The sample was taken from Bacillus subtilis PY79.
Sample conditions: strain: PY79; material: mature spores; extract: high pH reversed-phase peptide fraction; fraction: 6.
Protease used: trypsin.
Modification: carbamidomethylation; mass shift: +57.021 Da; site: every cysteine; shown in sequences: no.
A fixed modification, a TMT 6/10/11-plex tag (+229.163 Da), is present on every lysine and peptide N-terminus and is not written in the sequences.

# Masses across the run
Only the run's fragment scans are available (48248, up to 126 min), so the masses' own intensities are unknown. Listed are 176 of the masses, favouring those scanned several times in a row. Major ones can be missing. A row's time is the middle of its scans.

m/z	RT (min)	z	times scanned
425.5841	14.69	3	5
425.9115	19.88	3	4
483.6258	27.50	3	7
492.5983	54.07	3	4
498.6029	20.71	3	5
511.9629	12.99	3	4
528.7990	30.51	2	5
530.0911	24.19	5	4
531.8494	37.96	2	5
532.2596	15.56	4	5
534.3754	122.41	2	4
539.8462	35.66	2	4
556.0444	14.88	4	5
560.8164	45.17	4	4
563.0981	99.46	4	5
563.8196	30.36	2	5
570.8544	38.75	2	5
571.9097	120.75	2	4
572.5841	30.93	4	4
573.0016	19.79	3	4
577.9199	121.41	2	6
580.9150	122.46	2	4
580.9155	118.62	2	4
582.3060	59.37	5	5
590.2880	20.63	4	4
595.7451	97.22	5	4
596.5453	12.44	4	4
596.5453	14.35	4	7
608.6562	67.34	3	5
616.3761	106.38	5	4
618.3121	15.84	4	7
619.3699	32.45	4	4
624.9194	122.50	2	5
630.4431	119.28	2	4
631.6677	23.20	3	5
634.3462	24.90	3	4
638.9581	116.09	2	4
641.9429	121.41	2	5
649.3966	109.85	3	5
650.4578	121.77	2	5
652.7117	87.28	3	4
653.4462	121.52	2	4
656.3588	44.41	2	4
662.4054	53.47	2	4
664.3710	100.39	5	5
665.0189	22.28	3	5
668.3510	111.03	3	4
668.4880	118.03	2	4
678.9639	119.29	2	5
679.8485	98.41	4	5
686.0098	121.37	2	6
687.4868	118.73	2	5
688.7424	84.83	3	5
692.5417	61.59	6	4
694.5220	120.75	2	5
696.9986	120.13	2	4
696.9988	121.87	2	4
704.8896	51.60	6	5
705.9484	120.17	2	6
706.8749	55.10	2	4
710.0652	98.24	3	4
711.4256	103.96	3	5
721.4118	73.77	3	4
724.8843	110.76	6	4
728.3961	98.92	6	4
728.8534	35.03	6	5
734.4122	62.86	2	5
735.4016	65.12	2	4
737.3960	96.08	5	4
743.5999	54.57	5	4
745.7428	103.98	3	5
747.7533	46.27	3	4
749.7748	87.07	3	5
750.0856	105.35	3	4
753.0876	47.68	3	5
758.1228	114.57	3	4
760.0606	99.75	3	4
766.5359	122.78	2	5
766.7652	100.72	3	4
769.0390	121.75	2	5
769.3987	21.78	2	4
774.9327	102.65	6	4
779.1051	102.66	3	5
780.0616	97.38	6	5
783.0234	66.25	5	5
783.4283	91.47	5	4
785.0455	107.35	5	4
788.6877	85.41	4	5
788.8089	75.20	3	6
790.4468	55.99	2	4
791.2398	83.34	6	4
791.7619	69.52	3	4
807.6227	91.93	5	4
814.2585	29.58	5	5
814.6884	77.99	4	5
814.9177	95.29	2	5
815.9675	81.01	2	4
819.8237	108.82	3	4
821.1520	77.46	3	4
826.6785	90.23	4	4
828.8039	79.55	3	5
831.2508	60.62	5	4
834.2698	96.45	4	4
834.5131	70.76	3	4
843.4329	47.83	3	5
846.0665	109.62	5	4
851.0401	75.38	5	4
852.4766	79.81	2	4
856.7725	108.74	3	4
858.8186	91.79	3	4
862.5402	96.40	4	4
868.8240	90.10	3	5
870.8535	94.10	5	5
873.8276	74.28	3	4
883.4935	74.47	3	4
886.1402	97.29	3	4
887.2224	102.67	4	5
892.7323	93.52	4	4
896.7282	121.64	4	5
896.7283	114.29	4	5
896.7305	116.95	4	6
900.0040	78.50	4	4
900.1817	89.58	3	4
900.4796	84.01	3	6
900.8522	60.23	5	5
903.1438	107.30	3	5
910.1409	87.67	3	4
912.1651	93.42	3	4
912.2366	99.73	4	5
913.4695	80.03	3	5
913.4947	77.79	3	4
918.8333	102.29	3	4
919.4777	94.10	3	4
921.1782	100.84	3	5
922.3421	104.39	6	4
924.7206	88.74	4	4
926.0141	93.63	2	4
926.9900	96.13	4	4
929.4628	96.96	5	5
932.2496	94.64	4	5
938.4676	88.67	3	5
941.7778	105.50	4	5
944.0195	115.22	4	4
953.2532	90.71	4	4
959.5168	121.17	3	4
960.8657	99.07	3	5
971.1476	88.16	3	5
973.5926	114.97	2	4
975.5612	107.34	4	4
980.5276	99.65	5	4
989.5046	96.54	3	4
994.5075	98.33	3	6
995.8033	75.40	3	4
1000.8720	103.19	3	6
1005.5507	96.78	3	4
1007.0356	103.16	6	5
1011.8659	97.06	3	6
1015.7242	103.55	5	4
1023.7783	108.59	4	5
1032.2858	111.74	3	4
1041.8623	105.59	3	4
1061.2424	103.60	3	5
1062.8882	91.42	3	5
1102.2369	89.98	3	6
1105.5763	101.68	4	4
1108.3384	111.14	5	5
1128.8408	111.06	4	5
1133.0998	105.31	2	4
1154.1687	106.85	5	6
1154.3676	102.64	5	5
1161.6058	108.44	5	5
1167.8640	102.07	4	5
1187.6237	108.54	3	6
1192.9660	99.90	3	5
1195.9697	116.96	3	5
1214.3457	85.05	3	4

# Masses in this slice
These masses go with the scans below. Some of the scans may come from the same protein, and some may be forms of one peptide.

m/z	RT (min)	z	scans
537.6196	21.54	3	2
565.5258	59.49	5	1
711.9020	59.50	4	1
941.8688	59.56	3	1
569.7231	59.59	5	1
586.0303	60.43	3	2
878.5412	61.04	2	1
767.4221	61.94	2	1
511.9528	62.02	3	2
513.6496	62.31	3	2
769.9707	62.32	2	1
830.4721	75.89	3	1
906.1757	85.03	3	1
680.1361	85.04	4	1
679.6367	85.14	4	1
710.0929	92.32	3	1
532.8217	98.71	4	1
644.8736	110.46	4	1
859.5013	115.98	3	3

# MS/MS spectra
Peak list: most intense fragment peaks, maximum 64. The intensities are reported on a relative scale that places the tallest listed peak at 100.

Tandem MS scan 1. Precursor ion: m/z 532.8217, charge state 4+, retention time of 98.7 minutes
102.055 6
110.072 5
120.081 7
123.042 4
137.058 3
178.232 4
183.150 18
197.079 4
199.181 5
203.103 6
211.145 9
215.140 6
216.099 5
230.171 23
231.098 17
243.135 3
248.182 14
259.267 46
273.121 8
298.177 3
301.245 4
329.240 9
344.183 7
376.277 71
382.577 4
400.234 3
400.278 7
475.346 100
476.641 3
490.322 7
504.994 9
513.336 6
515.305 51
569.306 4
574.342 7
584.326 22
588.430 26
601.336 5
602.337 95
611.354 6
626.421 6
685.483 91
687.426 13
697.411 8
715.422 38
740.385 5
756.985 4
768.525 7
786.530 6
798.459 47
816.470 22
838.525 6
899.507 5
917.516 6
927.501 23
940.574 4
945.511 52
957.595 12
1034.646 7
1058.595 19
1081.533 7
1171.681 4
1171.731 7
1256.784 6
Fragment matches:
y1 +K: 376.277
y2 +V: 475.346
y3 +I: 588.430
y4 +P: 685.483
y5 +T: 786.530
y7 +GN: 957.595
b1 +V: 329.240
b2 +A: 400.278
b3 +N[Deamidated]: 515.305
b4 +S: 602.337
b5 +I: 715.422
b6 +T: 816.470
b7 +E: 945.511
b8 +L: 1058.595
b9 +I: 1171.681
y5-H2O: 768.525
y7-NH3: 940.574
b4-H2O: 584.326
b5-H2O: 697.411
b6-H2O: 798.459
b7-H2O: 927.501
a1: 301.245
a4: 574.342
a5: 687.426
a7: 917.516
internal-PI-CO: 183.150
internal-TE-CO: 203.103
internal-PI: 211.145
internal-IT: 215.140
internal-NT: 216.099
internal-TE: 231.098
internal-EL: 243.135
internal-GNT: 273.121
internal-ITE: 344.183
imm(E): 102.055
tag ion: 230.171
Shortlist: {"VAN[Deamidated]SITELIGNTPIVK": "99%"}
Source protein: Cysteine synthase (cysK, P37887)

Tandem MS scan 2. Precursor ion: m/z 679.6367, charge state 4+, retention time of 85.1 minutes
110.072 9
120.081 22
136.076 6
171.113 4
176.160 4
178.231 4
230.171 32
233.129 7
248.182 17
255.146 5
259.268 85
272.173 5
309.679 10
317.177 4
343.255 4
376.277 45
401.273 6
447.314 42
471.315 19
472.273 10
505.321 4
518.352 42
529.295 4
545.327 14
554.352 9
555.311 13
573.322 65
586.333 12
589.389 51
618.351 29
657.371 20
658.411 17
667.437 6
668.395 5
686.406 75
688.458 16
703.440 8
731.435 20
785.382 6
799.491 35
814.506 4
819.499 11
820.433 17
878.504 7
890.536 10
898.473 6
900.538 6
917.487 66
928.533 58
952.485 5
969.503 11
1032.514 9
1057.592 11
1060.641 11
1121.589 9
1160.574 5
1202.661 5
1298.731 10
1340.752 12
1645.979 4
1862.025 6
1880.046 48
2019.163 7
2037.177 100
Fragment matches:
y1 +K: 376.277
y2 +A: 447.314
y3 +A: 518.352
y4 +A: 589.389
y5 +V: 688.458
y6 +M: 819.499
y7 +A: 890.536
y9 +GL: 1060.641
b3 +AGN: 472.273
b4 +T: 573.322
b5 +I: 686.406
b6 +I: 799.491
b7 +E: 928.533
b4-H2O: 555.311
b5-H2O: 668.395
a4: 545.327
a5: 658.411
a7: 900.538
tag ion: 230.171
Shortlist: {"AGNTIIEPTSGNTGIGLAMVAAAK": "99%"}
Source protein: Cysteine synthase (cysK, P37887)

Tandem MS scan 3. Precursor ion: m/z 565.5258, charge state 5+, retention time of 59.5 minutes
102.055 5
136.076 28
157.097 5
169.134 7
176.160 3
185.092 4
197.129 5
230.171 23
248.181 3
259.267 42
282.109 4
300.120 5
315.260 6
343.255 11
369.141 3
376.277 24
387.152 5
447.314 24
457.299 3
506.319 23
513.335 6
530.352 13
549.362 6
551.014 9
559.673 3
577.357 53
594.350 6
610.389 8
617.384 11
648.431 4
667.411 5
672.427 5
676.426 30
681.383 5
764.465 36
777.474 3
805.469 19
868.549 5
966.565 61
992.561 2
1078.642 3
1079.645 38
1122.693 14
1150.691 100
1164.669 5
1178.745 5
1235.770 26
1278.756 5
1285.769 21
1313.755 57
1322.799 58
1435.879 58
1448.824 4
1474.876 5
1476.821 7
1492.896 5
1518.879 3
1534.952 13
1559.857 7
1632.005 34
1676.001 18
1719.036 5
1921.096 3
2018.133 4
Fragment matches:
y1 +K: 376.277
y2 +H: 513.335
y3 +P: 610.389
y4 +G: 667.411
y5 +P: 764.465
y7 +GK: 1178.745
y8 +G: 1235.770
y9 +S: 1322.799
y10 +L: 1435.879
y11 +V: 1534.952
y12 +P: 1632.005
y13 +S: 1719.036
y15 +SD: 1921.096
y16 +P: 2018.133
b1 +I: 343.255
b2 +Y: 506.319
b3 +A: 577.357
b4 +V: 676.426
b5 +E: 805.469
a1: 315.260
a3: 549.362
a4: 648.431
a5: 777.474
internal-PS-CO: 157.097
internal-PV-CO: 169.134
internal-PS: 185.092
internal-PV: 197.129
internal-PSD-H2O: 282.109
internal-PSD: 300.120
internal-PSDS: 387.152
imm(E): 102.055
imm(Y): 136.076
tag ion: 230.171
Shortlist: {"IYAVEPSDSPVLSGGKPGPHK at M+1": "99%"}
Source protein: Cysteine synthase (cysK, P37887)

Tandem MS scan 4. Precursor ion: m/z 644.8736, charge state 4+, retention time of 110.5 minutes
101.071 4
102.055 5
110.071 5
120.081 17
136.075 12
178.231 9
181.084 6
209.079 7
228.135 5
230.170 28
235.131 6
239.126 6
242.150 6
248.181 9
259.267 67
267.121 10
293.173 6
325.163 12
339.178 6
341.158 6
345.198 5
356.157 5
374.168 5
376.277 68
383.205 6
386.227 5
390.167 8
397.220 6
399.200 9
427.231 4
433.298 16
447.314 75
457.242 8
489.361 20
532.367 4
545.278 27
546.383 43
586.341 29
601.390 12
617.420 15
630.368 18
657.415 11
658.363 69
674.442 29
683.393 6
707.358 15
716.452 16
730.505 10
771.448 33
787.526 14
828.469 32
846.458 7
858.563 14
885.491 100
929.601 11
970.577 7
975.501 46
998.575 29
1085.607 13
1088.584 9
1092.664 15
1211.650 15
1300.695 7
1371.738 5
Fragment matches:
y1 +K: 376.277
y2 +A: 447.314
y3 +V: 546.383
y4 +Q: 674.442
y5 +L: 787.526
y6 +A: 858.563
y7 +A: 929.601
y8 +Y: 1092.664
b3 +EEG: 545.278
b4 +I: 658.363
b5 +L: 771.448
b6 +G: 828.469
b7 +G: 885.491
b8 +I: 998.575
b9 +S: 1085.607
b12 +SGA: 1300.695
b13 +A: 1371.738
y4-NH3: 657.415
b11-H2O: 1211.650
a4: 630.368
a8: 970.577
internal-QV: 228.135
internal-LQ: 242.150
imm(Q): 101.071
imm(E): 102.055
imm(Y): 136.075
tag ion: 230.170
Shortlist: {"EEGILGGISSGAAIYAALQVAK": "99%"}
Source protein: Cysteine synthase (cysK, P37887)

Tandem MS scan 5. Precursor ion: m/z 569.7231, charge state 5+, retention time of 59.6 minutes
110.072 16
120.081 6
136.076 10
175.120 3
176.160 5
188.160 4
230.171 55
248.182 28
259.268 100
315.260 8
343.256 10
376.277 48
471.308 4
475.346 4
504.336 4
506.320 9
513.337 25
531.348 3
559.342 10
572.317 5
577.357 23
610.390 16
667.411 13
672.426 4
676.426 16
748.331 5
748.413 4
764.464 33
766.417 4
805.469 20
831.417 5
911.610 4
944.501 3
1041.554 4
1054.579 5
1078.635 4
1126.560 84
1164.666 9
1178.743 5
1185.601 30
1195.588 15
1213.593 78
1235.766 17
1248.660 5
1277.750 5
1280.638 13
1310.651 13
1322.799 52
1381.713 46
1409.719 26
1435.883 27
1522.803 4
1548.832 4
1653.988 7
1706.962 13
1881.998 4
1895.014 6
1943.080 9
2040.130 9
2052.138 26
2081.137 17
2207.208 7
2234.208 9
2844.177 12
Fragment matches:
y1 +K: 376.277
y2 +H: 513.337
y3 +P: 610.390
y4 +G: 667.411
y5 +P: 764.464
y7 +GK: 1178.743
y8 +G: 1235.766
y9 +S: 1322.799
y10 +L: 1435.883
y15: 1943.080
y16 +P: 2040.130
b1 +I: 343.256
b2 +Y: 506.320
b3 +A: 577.357
b4 +V: 676.426
b5 +E: 805.469
b8 +PSD[Cation:Na]: 1126.560
b9 +S: 1213.593
b10 +P: 1310.651
b11 +V: 1409.719
b12 +L: 1522.803
b16: 2081.137
b3-H2O: 559.342
b9-H2O: 1195.588
a1: 315.260
a9: 1185.601
imm(H): 110.072
imm(Y): 136.076
tag ion: 230.171
Shortlist: {"IYAVEPSDSPVLSGGKPGPHK + a sodium ion in place of a proton (+21.982 Da) (site open)": "90%"}
Source protein: Cysteine synthase (cysK, P37887)

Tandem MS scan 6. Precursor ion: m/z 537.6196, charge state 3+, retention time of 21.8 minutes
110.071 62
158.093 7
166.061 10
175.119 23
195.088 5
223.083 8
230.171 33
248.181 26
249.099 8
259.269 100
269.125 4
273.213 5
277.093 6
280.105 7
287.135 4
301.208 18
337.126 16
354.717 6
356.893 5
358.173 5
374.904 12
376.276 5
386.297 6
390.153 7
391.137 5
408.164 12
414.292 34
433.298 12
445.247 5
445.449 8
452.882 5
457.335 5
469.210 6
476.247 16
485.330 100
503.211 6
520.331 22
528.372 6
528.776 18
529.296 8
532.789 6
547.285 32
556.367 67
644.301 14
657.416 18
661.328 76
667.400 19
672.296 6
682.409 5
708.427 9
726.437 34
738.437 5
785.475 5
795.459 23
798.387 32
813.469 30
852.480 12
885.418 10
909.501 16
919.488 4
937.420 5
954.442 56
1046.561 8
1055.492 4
Fragment matches: none
Shortlist: unassigned

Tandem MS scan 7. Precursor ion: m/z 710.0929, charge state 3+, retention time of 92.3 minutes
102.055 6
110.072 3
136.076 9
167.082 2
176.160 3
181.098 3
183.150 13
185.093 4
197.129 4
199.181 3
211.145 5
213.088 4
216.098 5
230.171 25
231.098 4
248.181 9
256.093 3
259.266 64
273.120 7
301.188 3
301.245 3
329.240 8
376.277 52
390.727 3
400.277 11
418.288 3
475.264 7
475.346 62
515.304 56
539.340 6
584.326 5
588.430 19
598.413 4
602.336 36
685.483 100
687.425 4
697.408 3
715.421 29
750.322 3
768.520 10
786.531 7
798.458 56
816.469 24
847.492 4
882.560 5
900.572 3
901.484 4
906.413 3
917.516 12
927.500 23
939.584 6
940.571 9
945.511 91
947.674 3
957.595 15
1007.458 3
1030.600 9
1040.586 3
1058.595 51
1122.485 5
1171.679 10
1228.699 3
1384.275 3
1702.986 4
The same neutral mass as scan 1, in a different charge state, but 6 min earlier. Shared peaks include that scan's b8, b9, y1, y2, y3, y4, y5 and y7.
Fragment matches:
y1 +K: 376.277
y2 +V: 475.346
y3 +I: 588.430
y4 +P: 685.483
y5 +T: 786.531
y6 +N: 900.572
y7 +G: 957.595
b1 +V: 329.240
b2 +A: 400.277
b3 +N[Deamidated]: 515.304
b4 +S: 602.336
b5 +I: 715.421
b6 +T: 816.469
b7 +E: 945.511
b8 +L: 1058.595
b9 +I: 1171.679
b10 +G: 1228.699
y5-H2O: 768.520
y6-H2O: 882.560
y7-H2O: 939.584
y7-NH3: 940.571
b4-H2O: 584.326
b5-H2O: 697.408
b6-H2O: 798.458
b7-H2O: 927.500
b8-H2O: 1040.586
a1: 301.245
a5: 687.425
a7: 917.516
a8: 1030.600
internal-PI-CO: 183.150
internal-PI: 211.145
internal-TE-H2O: 213.088
internal-NT: 216.098
internal-TE: 231.098
internal-GNT: 273.120
imm(E): 102.055
tag ion: 230.171
Shortlist: {"VAN[Deamidated]SITELIGNTPIVK": "99%"}
Source protein: Cysteine synthase (cysK, P37887)

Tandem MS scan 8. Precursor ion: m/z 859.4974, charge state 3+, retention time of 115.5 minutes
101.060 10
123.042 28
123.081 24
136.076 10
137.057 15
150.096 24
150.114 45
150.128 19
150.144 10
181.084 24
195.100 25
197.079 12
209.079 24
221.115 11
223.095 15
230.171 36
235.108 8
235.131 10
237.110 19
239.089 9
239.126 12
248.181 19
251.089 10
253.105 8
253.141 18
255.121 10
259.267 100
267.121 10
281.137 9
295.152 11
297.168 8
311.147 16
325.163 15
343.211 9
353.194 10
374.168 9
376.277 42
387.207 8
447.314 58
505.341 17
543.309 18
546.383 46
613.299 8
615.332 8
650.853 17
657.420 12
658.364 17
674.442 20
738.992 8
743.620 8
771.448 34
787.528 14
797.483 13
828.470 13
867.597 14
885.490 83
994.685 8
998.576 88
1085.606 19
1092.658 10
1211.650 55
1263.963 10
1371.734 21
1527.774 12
The same neutral mass as scan 4, at another charge, but 5 min later. Recurring here: scan 4's b9, b13, y1, y2, y3, y4, y5 and y8.
Fragment matches:
y1 +K: 376.277
y2 +A: 447.314
y3 +V: 546.383
y4 +Q: 674.442
y5 +L: 787.528
y8 +YAA: 1092.658
b4: 658.364
b5 +L: 771.448
b6 +G: 828.470
b7 +G: 885.490
b8 +I: 998.576
b9 +S: 1085.606
b13: 1371.734
y4-NH3: 657.420
b11-H2O: 1211.650
internal-YA: 235.108
imm(Y): 136.076
tag ion: 230.171
Shortlist: {"EEGILGGISSGAAIYAALQVAK": "99%"}
Source protein: Cysteine synthase (cysK, P37887)

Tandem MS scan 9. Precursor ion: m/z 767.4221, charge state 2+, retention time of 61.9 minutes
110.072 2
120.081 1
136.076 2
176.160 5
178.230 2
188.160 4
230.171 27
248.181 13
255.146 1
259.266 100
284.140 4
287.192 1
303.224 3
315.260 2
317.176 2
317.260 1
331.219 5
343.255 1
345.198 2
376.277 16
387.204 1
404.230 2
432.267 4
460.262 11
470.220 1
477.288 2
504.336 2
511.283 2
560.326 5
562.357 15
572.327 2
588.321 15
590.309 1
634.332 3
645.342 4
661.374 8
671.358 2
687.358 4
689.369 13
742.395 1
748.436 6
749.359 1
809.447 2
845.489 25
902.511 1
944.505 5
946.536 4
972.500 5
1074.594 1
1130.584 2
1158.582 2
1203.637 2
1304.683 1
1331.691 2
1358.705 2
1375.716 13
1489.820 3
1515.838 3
Fragment matches:
y1 +K: 376.277
y2 +W: 562.357
y3 +W: 748.436
y4 +P: 845.489
y5 +T: 946.536
y6 +Q: 1074.594
y7 +E: 1203.637
b1 +T: 331.219
b2 +E: 460.262
b3 +Q: 588.321
b4 +T: 689.369
b6 +PW: 972.500
b7 +W: 1158.582
b4-H2O: 671.358
a1: 303.224
a2: 432.267
a3: 560.326
a4: 661.374
a6: 944.505
a7: 1130.584
internal-PWW: 470.220
tag ion: 230.171
Shortlist: {"TEQTPWWK": "90%"}
Source protein: Trehalose-6-phosphate hydrolase (treA, P39795)

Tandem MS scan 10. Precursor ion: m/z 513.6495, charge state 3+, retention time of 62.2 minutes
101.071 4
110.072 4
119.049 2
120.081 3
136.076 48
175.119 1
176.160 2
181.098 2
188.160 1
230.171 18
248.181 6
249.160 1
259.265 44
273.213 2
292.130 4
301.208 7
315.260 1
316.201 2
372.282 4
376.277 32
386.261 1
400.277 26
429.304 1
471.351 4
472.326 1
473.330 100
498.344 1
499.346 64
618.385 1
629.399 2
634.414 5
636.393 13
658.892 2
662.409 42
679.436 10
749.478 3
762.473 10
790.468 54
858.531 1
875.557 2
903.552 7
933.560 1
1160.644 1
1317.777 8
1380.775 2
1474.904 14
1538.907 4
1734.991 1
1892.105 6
Fragment matches:
y1 +K: 376.277
y2 +P: 473.330
y3 +Y: 636.393
y4 +I: 749.478
b1 +A: 301.208
b2 +V: 400.277
b3 +V: 499.346
b4 +Y: 662.409
b5 +Q: 790.468
b6 +I: 903.552
y3-H2O: 618.385
a1: 273.213
a2: 372.282
a3: 471.351
a4: 634.414
a5: 762.473
a6: 875.557
internal-YQ: 292.130
imm(Q): 101.071
imm(Y): 136.076
tag ion: 230.171
Shortlist: {"AVVYQIYPK": "99%"}
Source protein: Trehalose-6-phosphate hydrolase (treA, P39795)

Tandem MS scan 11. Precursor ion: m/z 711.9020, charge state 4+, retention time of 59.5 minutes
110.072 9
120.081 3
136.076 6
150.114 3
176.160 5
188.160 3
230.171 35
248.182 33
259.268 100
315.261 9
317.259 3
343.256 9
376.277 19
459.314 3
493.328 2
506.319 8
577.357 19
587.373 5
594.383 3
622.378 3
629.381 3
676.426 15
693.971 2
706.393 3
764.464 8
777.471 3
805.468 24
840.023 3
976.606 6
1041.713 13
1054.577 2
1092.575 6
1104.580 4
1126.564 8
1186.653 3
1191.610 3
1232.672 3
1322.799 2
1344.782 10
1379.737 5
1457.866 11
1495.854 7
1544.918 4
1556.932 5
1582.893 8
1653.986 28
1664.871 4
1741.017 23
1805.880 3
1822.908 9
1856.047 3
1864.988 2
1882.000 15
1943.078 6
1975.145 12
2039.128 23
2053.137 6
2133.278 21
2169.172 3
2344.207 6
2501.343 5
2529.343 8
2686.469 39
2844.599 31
Same neutral mass and time as scan 5, whose b2, b3, b4, b5, b8, y5, y9 and y15 are here too. So it is probably the same peptide, although on its own this scan gives no match.
Fragment matches: none
Shortlist: not identified

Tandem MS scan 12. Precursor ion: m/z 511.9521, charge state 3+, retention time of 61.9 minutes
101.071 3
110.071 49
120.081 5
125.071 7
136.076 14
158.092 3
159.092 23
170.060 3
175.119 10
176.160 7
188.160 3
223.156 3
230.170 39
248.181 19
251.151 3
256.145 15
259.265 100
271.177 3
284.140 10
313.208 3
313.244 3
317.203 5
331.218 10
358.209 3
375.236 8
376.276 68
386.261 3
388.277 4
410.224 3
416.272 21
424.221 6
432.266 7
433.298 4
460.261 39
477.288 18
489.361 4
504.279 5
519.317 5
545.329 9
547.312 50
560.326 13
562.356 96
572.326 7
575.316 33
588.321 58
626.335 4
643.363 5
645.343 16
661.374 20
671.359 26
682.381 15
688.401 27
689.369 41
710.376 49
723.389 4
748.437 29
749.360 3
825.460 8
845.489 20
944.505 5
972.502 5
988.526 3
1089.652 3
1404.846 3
The same neutral mass as scan 9, at another charge and at about the same time. Shared peaks include scan 9's b2, b3, b4, b6, y1, y2, y3 and y4.
Fragment matches:
y1 +K: 376.276
y2 +W: 562.356
y3 +W: 748.437
y4 +P: 845.489
b1 +T: 331.218
b2 +E: 460.261
b3 +Q: 588.321
b4 +T: 689.369
b6 +PW: 972.502
y2-NH3: 545.329
b4-H2O: 671.359
a2: 432.266
a3: 560.326
a4: 661.374
a6: 944.505
internal-PW-CO: 256.145
internal-PW: 284.140
imm(Q): 101.071
imm(W): 159.092
tag ion: 230.170
Shortlist: {"TEQTPWWK": "99%"}
Source protein: Trehalose-6-phosphate hydrolase (treA, P39795)

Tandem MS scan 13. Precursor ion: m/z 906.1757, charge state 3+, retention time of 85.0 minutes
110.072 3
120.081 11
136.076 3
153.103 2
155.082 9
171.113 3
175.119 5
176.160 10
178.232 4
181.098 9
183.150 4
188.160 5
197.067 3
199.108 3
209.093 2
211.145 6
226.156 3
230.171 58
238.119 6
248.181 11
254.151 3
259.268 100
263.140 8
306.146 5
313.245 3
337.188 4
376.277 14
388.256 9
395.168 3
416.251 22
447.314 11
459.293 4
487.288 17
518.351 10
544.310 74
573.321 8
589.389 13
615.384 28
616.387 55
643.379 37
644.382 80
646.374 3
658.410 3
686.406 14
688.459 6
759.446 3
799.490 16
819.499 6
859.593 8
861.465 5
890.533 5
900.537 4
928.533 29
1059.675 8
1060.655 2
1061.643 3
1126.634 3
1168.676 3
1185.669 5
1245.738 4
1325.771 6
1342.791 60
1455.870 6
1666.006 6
Fragment matches:
y1 +K: 376.277
y2 +A: 447.314
y3 +A: 518.351
y4 +A: 589.389
y5 +V: 688.459
y6 +M: 819.499
y7 +A: 890.533
b4: 573.321
b5 +I: 686.406
b6 +I: 799.490
b7 +E: 928.533
b9 +PT: 1126.634
a5: 658.410
a7: 900.537
tag ion: 230.171
Shortlist: {"AGNTIIEPTSGNTGIGLAMVAAAK at M+1": "95%"}
Source protein: Cysteine synthase (cysK, P37887)

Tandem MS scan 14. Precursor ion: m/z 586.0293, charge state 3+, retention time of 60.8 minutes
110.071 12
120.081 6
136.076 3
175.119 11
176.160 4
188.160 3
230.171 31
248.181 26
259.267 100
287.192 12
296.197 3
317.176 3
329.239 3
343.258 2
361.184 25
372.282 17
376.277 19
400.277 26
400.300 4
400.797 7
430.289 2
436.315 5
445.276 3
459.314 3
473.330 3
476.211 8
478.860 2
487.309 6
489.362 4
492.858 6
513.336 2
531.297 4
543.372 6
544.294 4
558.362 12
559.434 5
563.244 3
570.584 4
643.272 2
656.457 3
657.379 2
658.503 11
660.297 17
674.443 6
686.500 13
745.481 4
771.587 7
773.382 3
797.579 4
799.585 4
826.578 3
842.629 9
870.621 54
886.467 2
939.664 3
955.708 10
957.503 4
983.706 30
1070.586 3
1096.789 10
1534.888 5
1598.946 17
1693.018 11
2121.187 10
Fragment matches:
y1 +R: 175.119
y3 +GE: 361.184
y4 +N[Deamidated]: 476.211
y5 +S: 563.244
y6 +P: 660.297
y7 +I: 773.382
y8 +I: 886.467
y9 +A: 957.503
y10 +L: 1070.586
b2 +KV: 686.500
b3 +L: 799.585
b4 +A: 870.621
b5 +I: 983.706
b6 +I: 1096.789
y6-NH3: 643.272
a1: 559.434
a2: 658.503
a3: 771.587
a4: 842.629
a5: 955.708
tag ion: 230.171
Shortlist: {"KVLAIIPSN[Deamidated]GER": "99%"}
Source protein: Cysteine synthase (cysK, P37887)

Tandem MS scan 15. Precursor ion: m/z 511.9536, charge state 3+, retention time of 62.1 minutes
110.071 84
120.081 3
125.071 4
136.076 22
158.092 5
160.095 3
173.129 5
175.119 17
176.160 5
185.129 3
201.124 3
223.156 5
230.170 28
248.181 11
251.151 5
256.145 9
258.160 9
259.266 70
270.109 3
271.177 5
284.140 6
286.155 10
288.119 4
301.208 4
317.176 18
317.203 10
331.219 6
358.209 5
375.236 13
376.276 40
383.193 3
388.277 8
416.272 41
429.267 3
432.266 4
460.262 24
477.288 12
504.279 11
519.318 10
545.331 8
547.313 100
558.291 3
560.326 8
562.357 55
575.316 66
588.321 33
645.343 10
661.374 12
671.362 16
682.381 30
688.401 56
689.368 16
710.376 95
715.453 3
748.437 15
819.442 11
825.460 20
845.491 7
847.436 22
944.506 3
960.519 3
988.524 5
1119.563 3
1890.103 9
Same precursor as scan 12 and at about the same time. The peaks in common include scan 12's b1, b2, b3, b4, y1, y2, y3 and y4.
Fragment matches:
y1 +K: 376.276
y2 +W: 562.357
y3 +W: 748.437
y4 +P: 845.491
b1 +T: 331.219
b2 +E: 460.262
b3 +Q: 588.321
b4 +T: 689.368
y2-NH3: 545.331
b4-H2O: 671.362
a2: 432.266
a3: 560.326
a4: 661.374
tag ion: 230.170
Shortlist: {"TEQTPWWK": "99%"}
Source protein: Trehalose-6-phosphate hydrolase (treA, P39795)

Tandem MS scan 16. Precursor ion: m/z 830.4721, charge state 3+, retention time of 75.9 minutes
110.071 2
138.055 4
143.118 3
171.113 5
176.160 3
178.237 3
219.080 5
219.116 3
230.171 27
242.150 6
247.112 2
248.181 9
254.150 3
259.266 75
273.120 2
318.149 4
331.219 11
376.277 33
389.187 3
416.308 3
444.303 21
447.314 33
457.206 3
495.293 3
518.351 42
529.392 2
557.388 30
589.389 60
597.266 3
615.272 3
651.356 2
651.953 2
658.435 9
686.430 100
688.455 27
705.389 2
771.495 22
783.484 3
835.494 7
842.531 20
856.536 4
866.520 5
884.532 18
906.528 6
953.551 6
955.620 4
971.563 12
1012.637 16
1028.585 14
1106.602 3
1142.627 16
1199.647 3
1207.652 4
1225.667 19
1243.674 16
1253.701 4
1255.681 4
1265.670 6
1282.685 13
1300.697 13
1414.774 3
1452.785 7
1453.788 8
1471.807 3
Against scan 2, this peptide measures about 226.12 Da lighter. Recurring here: scan 2's y1, y2, y3, y4 and y5.
Fragment matches:
y1 +K: 376.277
y2 +A: 447.314
y3 +A: 518.351
y4 +A: 589.389
y5 +V: 688.455
y6 +M[Oxidation]: 835.494
y7 +A: 906.528
b1 +T: 331.219
b2 +I: 444.303
b3 +I: 557.388
b4 +E: 686.430
b5 +P: 783.484
b6 +T: 884.532
b7 +S: 971.563
b8 +G: 1028.585
b9 +N: 1142.627
b10 +T: 1243.674
b11 +G: 1300.697
y6-CH4SO: 771.495
y7-CH4SO: 842.531
y8-CH4SO: 955.620
y9-CH4SO: 1012.637
b6-H2O: 866.520
b7-H2O: 953.551
b10-H2O: 1225.667
b11-H2O: 1282.685
b13-H2O: 1452.785
b13-NH3: 1453.788
a2: 416.308
a3: 529.392
a4: 658.435
a6: 856.536
internal-GI-CO: 143.118
internal-GI: 171.113
internal-AM[Oxidation]: 219.080
internal-M[Oxidation]V-CO: 219.116
internal-GLA: 242.150
internal-M[Oxidation]V: 247.112
internal-GNT: 273.120
internal-AM[Oxidation]V: 318.149
internal-GLAM[Oxidation]: 389.187
internal-PTSGN: 457.206
tag ion: 230.171
Shortlist: {"TIIEPTSGNTGIGLAM[Oxidation]VAAAK": "99%"}
Source protein: Cysteine synthase (cysK, P37887)

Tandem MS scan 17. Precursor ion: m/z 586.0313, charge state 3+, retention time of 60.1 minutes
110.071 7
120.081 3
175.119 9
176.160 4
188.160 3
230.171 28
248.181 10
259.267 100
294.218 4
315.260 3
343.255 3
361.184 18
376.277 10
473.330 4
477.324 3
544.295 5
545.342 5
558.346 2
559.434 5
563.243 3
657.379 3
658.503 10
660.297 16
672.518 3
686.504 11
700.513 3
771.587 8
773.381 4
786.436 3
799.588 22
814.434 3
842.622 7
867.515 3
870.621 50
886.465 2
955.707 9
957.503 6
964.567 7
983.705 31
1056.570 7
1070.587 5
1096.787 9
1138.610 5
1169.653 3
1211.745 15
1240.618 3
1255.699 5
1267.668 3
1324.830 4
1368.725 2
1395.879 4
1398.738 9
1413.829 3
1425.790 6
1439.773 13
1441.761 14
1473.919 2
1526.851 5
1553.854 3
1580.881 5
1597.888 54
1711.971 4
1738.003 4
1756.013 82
The same precursor as scan 14. The peaks in common include scan 14's y1, y3, y5, y6, y7, y8, y9 and y10.
Fragment matches:
y1 +R: 175.119
y3 +GE: 361.184
y5 +SN[Deamidated]: 563.243
y6 +P: 660.297
y7 +I: 773.381
y8 +I: 886.465
y9 +A: 957.503
y10 +L: 1070.587
y11 +V: 1169.653
b1^2+ +K: 294.218
b2 +V: 686.504
b3 +L: 799.588
b4 +A: 870.621
b5 +I: 983.705
b6 +I: 1096.787
a1: 559.434
a2: 658.503
a3: 771.587
a4: 842.622
a5: 955.707
tag ion: 230.171
Shortlist: {"KVLAIIPSN[Deamidated]GER": "98%"}
Source protein: Cysteine synthase (cysK, P37887)

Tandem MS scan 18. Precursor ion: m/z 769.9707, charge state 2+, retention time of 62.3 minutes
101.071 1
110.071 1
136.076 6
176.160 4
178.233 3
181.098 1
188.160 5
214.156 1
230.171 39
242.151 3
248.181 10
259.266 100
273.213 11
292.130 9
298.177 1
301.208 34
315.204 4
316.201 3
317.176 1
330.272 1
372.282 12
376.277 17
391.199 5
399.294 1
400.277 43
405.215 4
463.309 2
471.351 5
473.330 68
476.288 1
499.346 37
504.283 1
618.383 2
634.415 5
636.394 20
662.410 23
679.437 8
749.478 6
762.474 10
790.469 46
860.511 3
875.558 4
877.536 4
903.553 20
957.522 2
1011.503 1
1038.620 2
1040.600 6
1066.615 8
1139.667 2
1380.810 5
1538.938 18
Same neutral mass as scan 10, in a different charge state and at about the same time. Shared peaks include that scan's b3, b4, b5, b6, y1, y2, y3 and y4.
Fragment matches:
y1 +K: 376.277
y2 +P: 473.330
y3 +Y: 636.394
y4 +I: 749.478
y5 +Q: 877.536
y6 +Y: 1040.600
y7 +V: 1139.667
b1 +A: 301.208
b2 +V: 400.277
b3 +V: 499.346
b4 +Y: 662.410
b5 +Q: 790.469
b6 +I: 903.553
b7 +Y: 1066.615
y3-H2O: 618.383
y5-NH3: 860.511
a1: 273.213
a2: 372.282
a3: 471.351
a4: 634.415
a5: 762.474
a6: 875.558
a7: 1038.620
parent: 1538.938
internal-QI-CO: 214.156
internal-QI: 242.151
internal-YQ: 292.130
internal-VYQ: 391.199
internal-YQI: 405.215
internal-VYQI: 504.283
imm(Q): 101.071
imm(Y): 136.076
tag ion: 230.171
Shortlist: {"AVVYQIYPK": "99%"}
Source protein: Trehalose-6-phosphate hydrolase (treA, P39795)

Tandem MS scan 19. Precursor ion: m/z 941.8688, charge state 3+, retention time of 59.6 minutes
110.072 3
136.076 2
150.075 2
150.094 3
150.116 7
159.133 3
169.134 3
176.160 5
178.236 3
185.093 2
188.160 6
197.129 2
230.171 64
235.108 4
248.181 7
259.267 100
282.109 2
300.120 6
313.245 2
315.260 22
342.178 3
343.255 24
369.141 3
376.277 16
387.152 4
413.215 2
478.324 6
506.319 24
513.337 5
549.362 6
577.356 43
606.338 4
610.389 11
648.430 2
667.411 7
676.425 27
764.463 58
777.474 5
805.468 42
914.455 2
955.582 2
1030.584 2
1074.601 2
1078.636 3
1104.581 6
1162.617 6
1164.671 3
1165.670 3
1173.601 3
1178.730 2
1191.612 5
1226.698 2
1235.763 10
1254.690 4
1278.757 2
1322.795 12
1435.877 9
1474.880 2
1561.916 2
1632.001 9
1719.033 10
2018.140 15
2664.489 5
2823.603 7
Fragment matches:
y1 +K: 376.277
y2 +H: 513.337
y3 +P: 610.389
y4 +G: 667.411
y5 +P: 764.463
y8 +GGK: 1235.763
y9 +S: 1322.795
y10 +L: 1435.877
y12 +PV: 1632.001
y13 +S: 1719.033
y16 +PSD: 2018.140
b1 +I: 343.255
b2 +Y: 506.319
b3 +A: 577.356
b4 +V: 676.425
b5 +E: 805.468
b8 +PSD: 1104.581
b9 +S: 1191.612
b9-H2O: 1173.601
a1: 315.260
a2: 478.324
a3: 549.362
a4: 648.430
a5: 777.474
internal-PV-CO: 169.134
internal-PS: 185.093
internal-PV: 197.129
internal-YA: 235.108
internal-PSD-H2O: 282.109
internal-PSD: 300.120
internal-PSDS: 387.152
imm(H): 110.072
imm(Y): 136.076
tag ion: 230.171
Shortlist: {"IYAVEPSDSPVLSGGKPGPHK at M+1": "99%"}
Source protein: Cysteine synthase (cysK, P37887)

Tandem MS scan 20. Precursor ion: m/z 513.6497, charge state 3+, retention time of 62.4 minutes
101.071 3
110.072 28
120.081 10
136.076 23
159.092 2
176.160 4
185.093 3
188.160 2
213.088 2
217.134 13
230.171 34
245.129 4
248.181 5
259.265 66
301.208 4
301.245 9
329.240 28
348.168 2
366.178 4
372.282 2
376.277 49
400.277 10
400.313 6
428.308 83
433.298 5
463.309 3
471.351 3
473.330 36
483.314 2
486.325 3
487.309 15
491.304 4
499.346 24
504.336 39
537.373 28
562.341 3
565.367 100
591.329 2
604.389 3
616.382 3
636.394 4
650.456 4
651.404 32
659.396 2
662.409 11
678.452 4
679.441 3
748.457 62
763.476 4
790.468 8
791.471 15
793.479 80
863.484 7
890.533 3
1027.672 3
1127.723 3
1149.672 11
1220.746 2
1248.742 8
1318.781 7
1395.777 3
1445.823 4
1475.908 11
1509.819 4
Same neutral mass as scan 18, at another charge and at about the same time. Shared peaks include that scan's b1, b2, b3, b4, b5, y1, y2 and y3.
Fragment matches:
y1 +K: 376.277
y2 +P: 473.330
y3 +Y: 636.394
b1 +A: 301.208
b2 +V: 400.277
b3 +V: 499.346
b4 +Y: 662.409
b5 +Q: 790.468
a2: 372.282
a3: 471.351
imm(Q): 101.071
imm(Y): 136.076
tag ion: 230.171
Shortlist: {"AVVYQIYPK": "99%"}
Source protein: Trehalose-6-phosphate hydrolase (treA, P39795)

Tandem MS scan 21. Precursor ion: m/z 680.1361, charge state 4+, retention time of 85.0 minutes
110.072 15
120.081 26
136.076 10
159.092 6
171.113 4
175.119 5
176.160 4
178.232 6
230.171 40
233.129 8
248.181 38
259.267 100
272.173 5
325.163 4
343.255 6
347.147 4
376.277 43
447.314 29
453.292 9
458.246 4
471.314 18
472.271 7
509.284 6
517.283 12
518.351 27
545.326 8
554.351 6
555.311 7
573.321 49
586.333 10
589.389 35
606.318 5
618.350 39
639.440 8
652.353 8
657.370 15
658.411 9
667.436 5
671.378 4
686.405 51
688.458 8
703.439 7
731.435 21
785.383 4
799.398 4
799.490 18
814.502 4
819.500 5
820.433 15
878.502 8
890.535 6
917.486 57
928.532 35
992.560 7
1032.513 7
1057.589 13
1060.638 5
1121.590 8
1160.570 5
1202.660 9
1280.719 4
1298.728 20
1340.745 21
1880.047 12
Fragment matches:
y1 +K: 376.277
y2 +A: 447.314
y3 +A: 518.351
y4 +A: 589.389
y5 +V: 688.458
y6 +M: 819.500
y7 +A: 890.535
y9 +GL: 1060.638
b3 +AGN: 472.271
b4 +T: 573.321
b5 +I: 686.405
b6 +I: 799.490
b7 +E: 928.532
b4-H2O: 555.311
a4: 545.326
a5: 658.411
tag ion: 230.171
Shortlist: {"AGNTIIEPTSGNTGIGLAMVAAAK at M+2": "98%"}
Source protein: Cysteine synthase (cysK, P37887)

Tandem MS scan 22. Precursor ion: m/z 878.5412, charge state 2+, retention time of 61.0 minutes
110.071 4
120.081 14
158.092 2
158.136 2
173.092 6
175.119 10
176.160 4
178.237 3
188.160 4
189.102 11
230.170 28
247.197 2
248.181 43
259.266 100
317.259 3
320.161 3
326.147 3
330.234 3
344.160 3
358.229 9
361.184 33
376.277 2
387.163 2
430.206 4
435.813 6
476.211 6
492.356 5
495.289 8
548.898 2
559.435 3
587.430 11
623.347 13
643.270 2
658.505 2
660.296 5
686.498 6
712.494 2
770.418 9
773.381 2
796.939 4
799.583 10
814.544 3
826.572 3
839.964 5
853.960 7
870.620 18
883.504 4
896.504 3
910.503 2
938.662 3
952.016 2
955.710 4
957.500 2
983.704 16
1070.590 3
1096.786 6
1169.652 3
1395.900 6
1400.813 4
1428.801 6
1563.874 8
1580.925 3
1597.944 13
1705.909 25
Same neutral mass as scan 14, at another charge and at about the same time. The peaks in common include scan 14's b6, y1, y3, y4, y6, y7, y9 and y10.
Fragment matches:
y1 +R: 175.119
y3 +GE: 361.184
y4 +N[Deamidated]: 476.211
y6 +PS: 660.296
y7 +I: 773.381
y9 +AI: 957.500
y10 +L: 1070.590
y11 +V: 1169.652
b1 +K: 587.430
b2 +V: 686.498
b3 +L: 799.583
b4 +A: 870.620
b5 +I: 983.704
b6 +I: 1096.786
b6^2+: 548.898
b9 +PSN[Deamidated]: 1395.900
y1-NH3: 158.092
y3-NH3: 344.160
y6-NH3: 643.270
a1: 559.435
a2: 658.505
a5: 955.710
tag ion: 230.170
Shortlist: {"KVLAIIPSN[Deamidated]GER": "99%"}
Source protein: Cysteine synthase (cysK, P37887)

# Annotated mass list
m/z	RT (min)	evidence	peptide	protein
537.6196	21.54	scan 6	unknown	-
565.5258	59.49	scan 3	IYAVEPSDSPVLSGGKPGPHK at M+1	cysK
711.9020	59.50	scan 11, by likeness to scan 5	IYAVEPSDSPVLSGGKPGPHK plus a sodium ion in place of a proton (+21.982 Da), site not determined	cysK
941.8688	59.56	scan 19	IYAVEPSDSPVLSGGKPGPHK at M+1	cysK
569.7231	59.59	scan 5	IYAVEPSDSPVLSGGKPGPHK plus a sodium ion in place of a proton (+21.982 Da), site not determined	cysK
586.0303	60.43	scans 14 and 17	KVLAIIPSN[Deamidated]GER	cysK
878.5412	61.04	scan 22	KVLAIIPSN[Deamidated]GER	cysK
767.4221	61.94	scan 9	TEQTPWWK	treA
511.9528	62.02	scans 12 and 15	TEQTPWWK	treA
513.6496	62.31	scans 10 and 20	AVVYQIYPK	treA
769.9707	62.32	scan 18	AVVYQIYPK	treA
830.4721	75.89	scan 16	TIIEPTSGNTGIGLAM[Oxidation]VAAAK	cysK
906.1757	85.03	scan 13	AGNTIIEPTSGNTGIGLAMVAAAK at M+1	cysK
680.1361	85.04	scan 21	AGNTIIEPTSGNTGIGLAMVAAAK at M+2	cysK
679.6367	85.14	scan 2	AGNTIIEPTSGNTGIGLAMVAAAK	cysK
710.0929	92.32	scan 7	VAN[Deamidated]SITELIGNTPIVK	cysK
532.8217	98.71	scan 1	VAN[Deamidated]SITELIGNTPIVK	cysK
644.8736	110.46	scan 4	EEGILGGISSGAAIYAALQVAK	cysK
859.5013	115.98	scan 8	EEGILGGISSGAAIYAALQVAK	cysK

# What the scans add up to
- Scans 1, 2, 3, 4, 5, 7, 8, 13, 14, 16, 17, 19, 21 and 22: 6 peptides of Cysteine synthase (cysK, P37887). These scans cover residues 4-19, 64-87, 200-220, 259-280 and 287-298 of its 308 residues.
- Scans 9, 10, 12, 15, 18 and 20: 2 peptides of Trehalose-6-phosphate hydrolase (treA, P39795). These scans cover residues 3-10 and 12-20 of its 561 residues.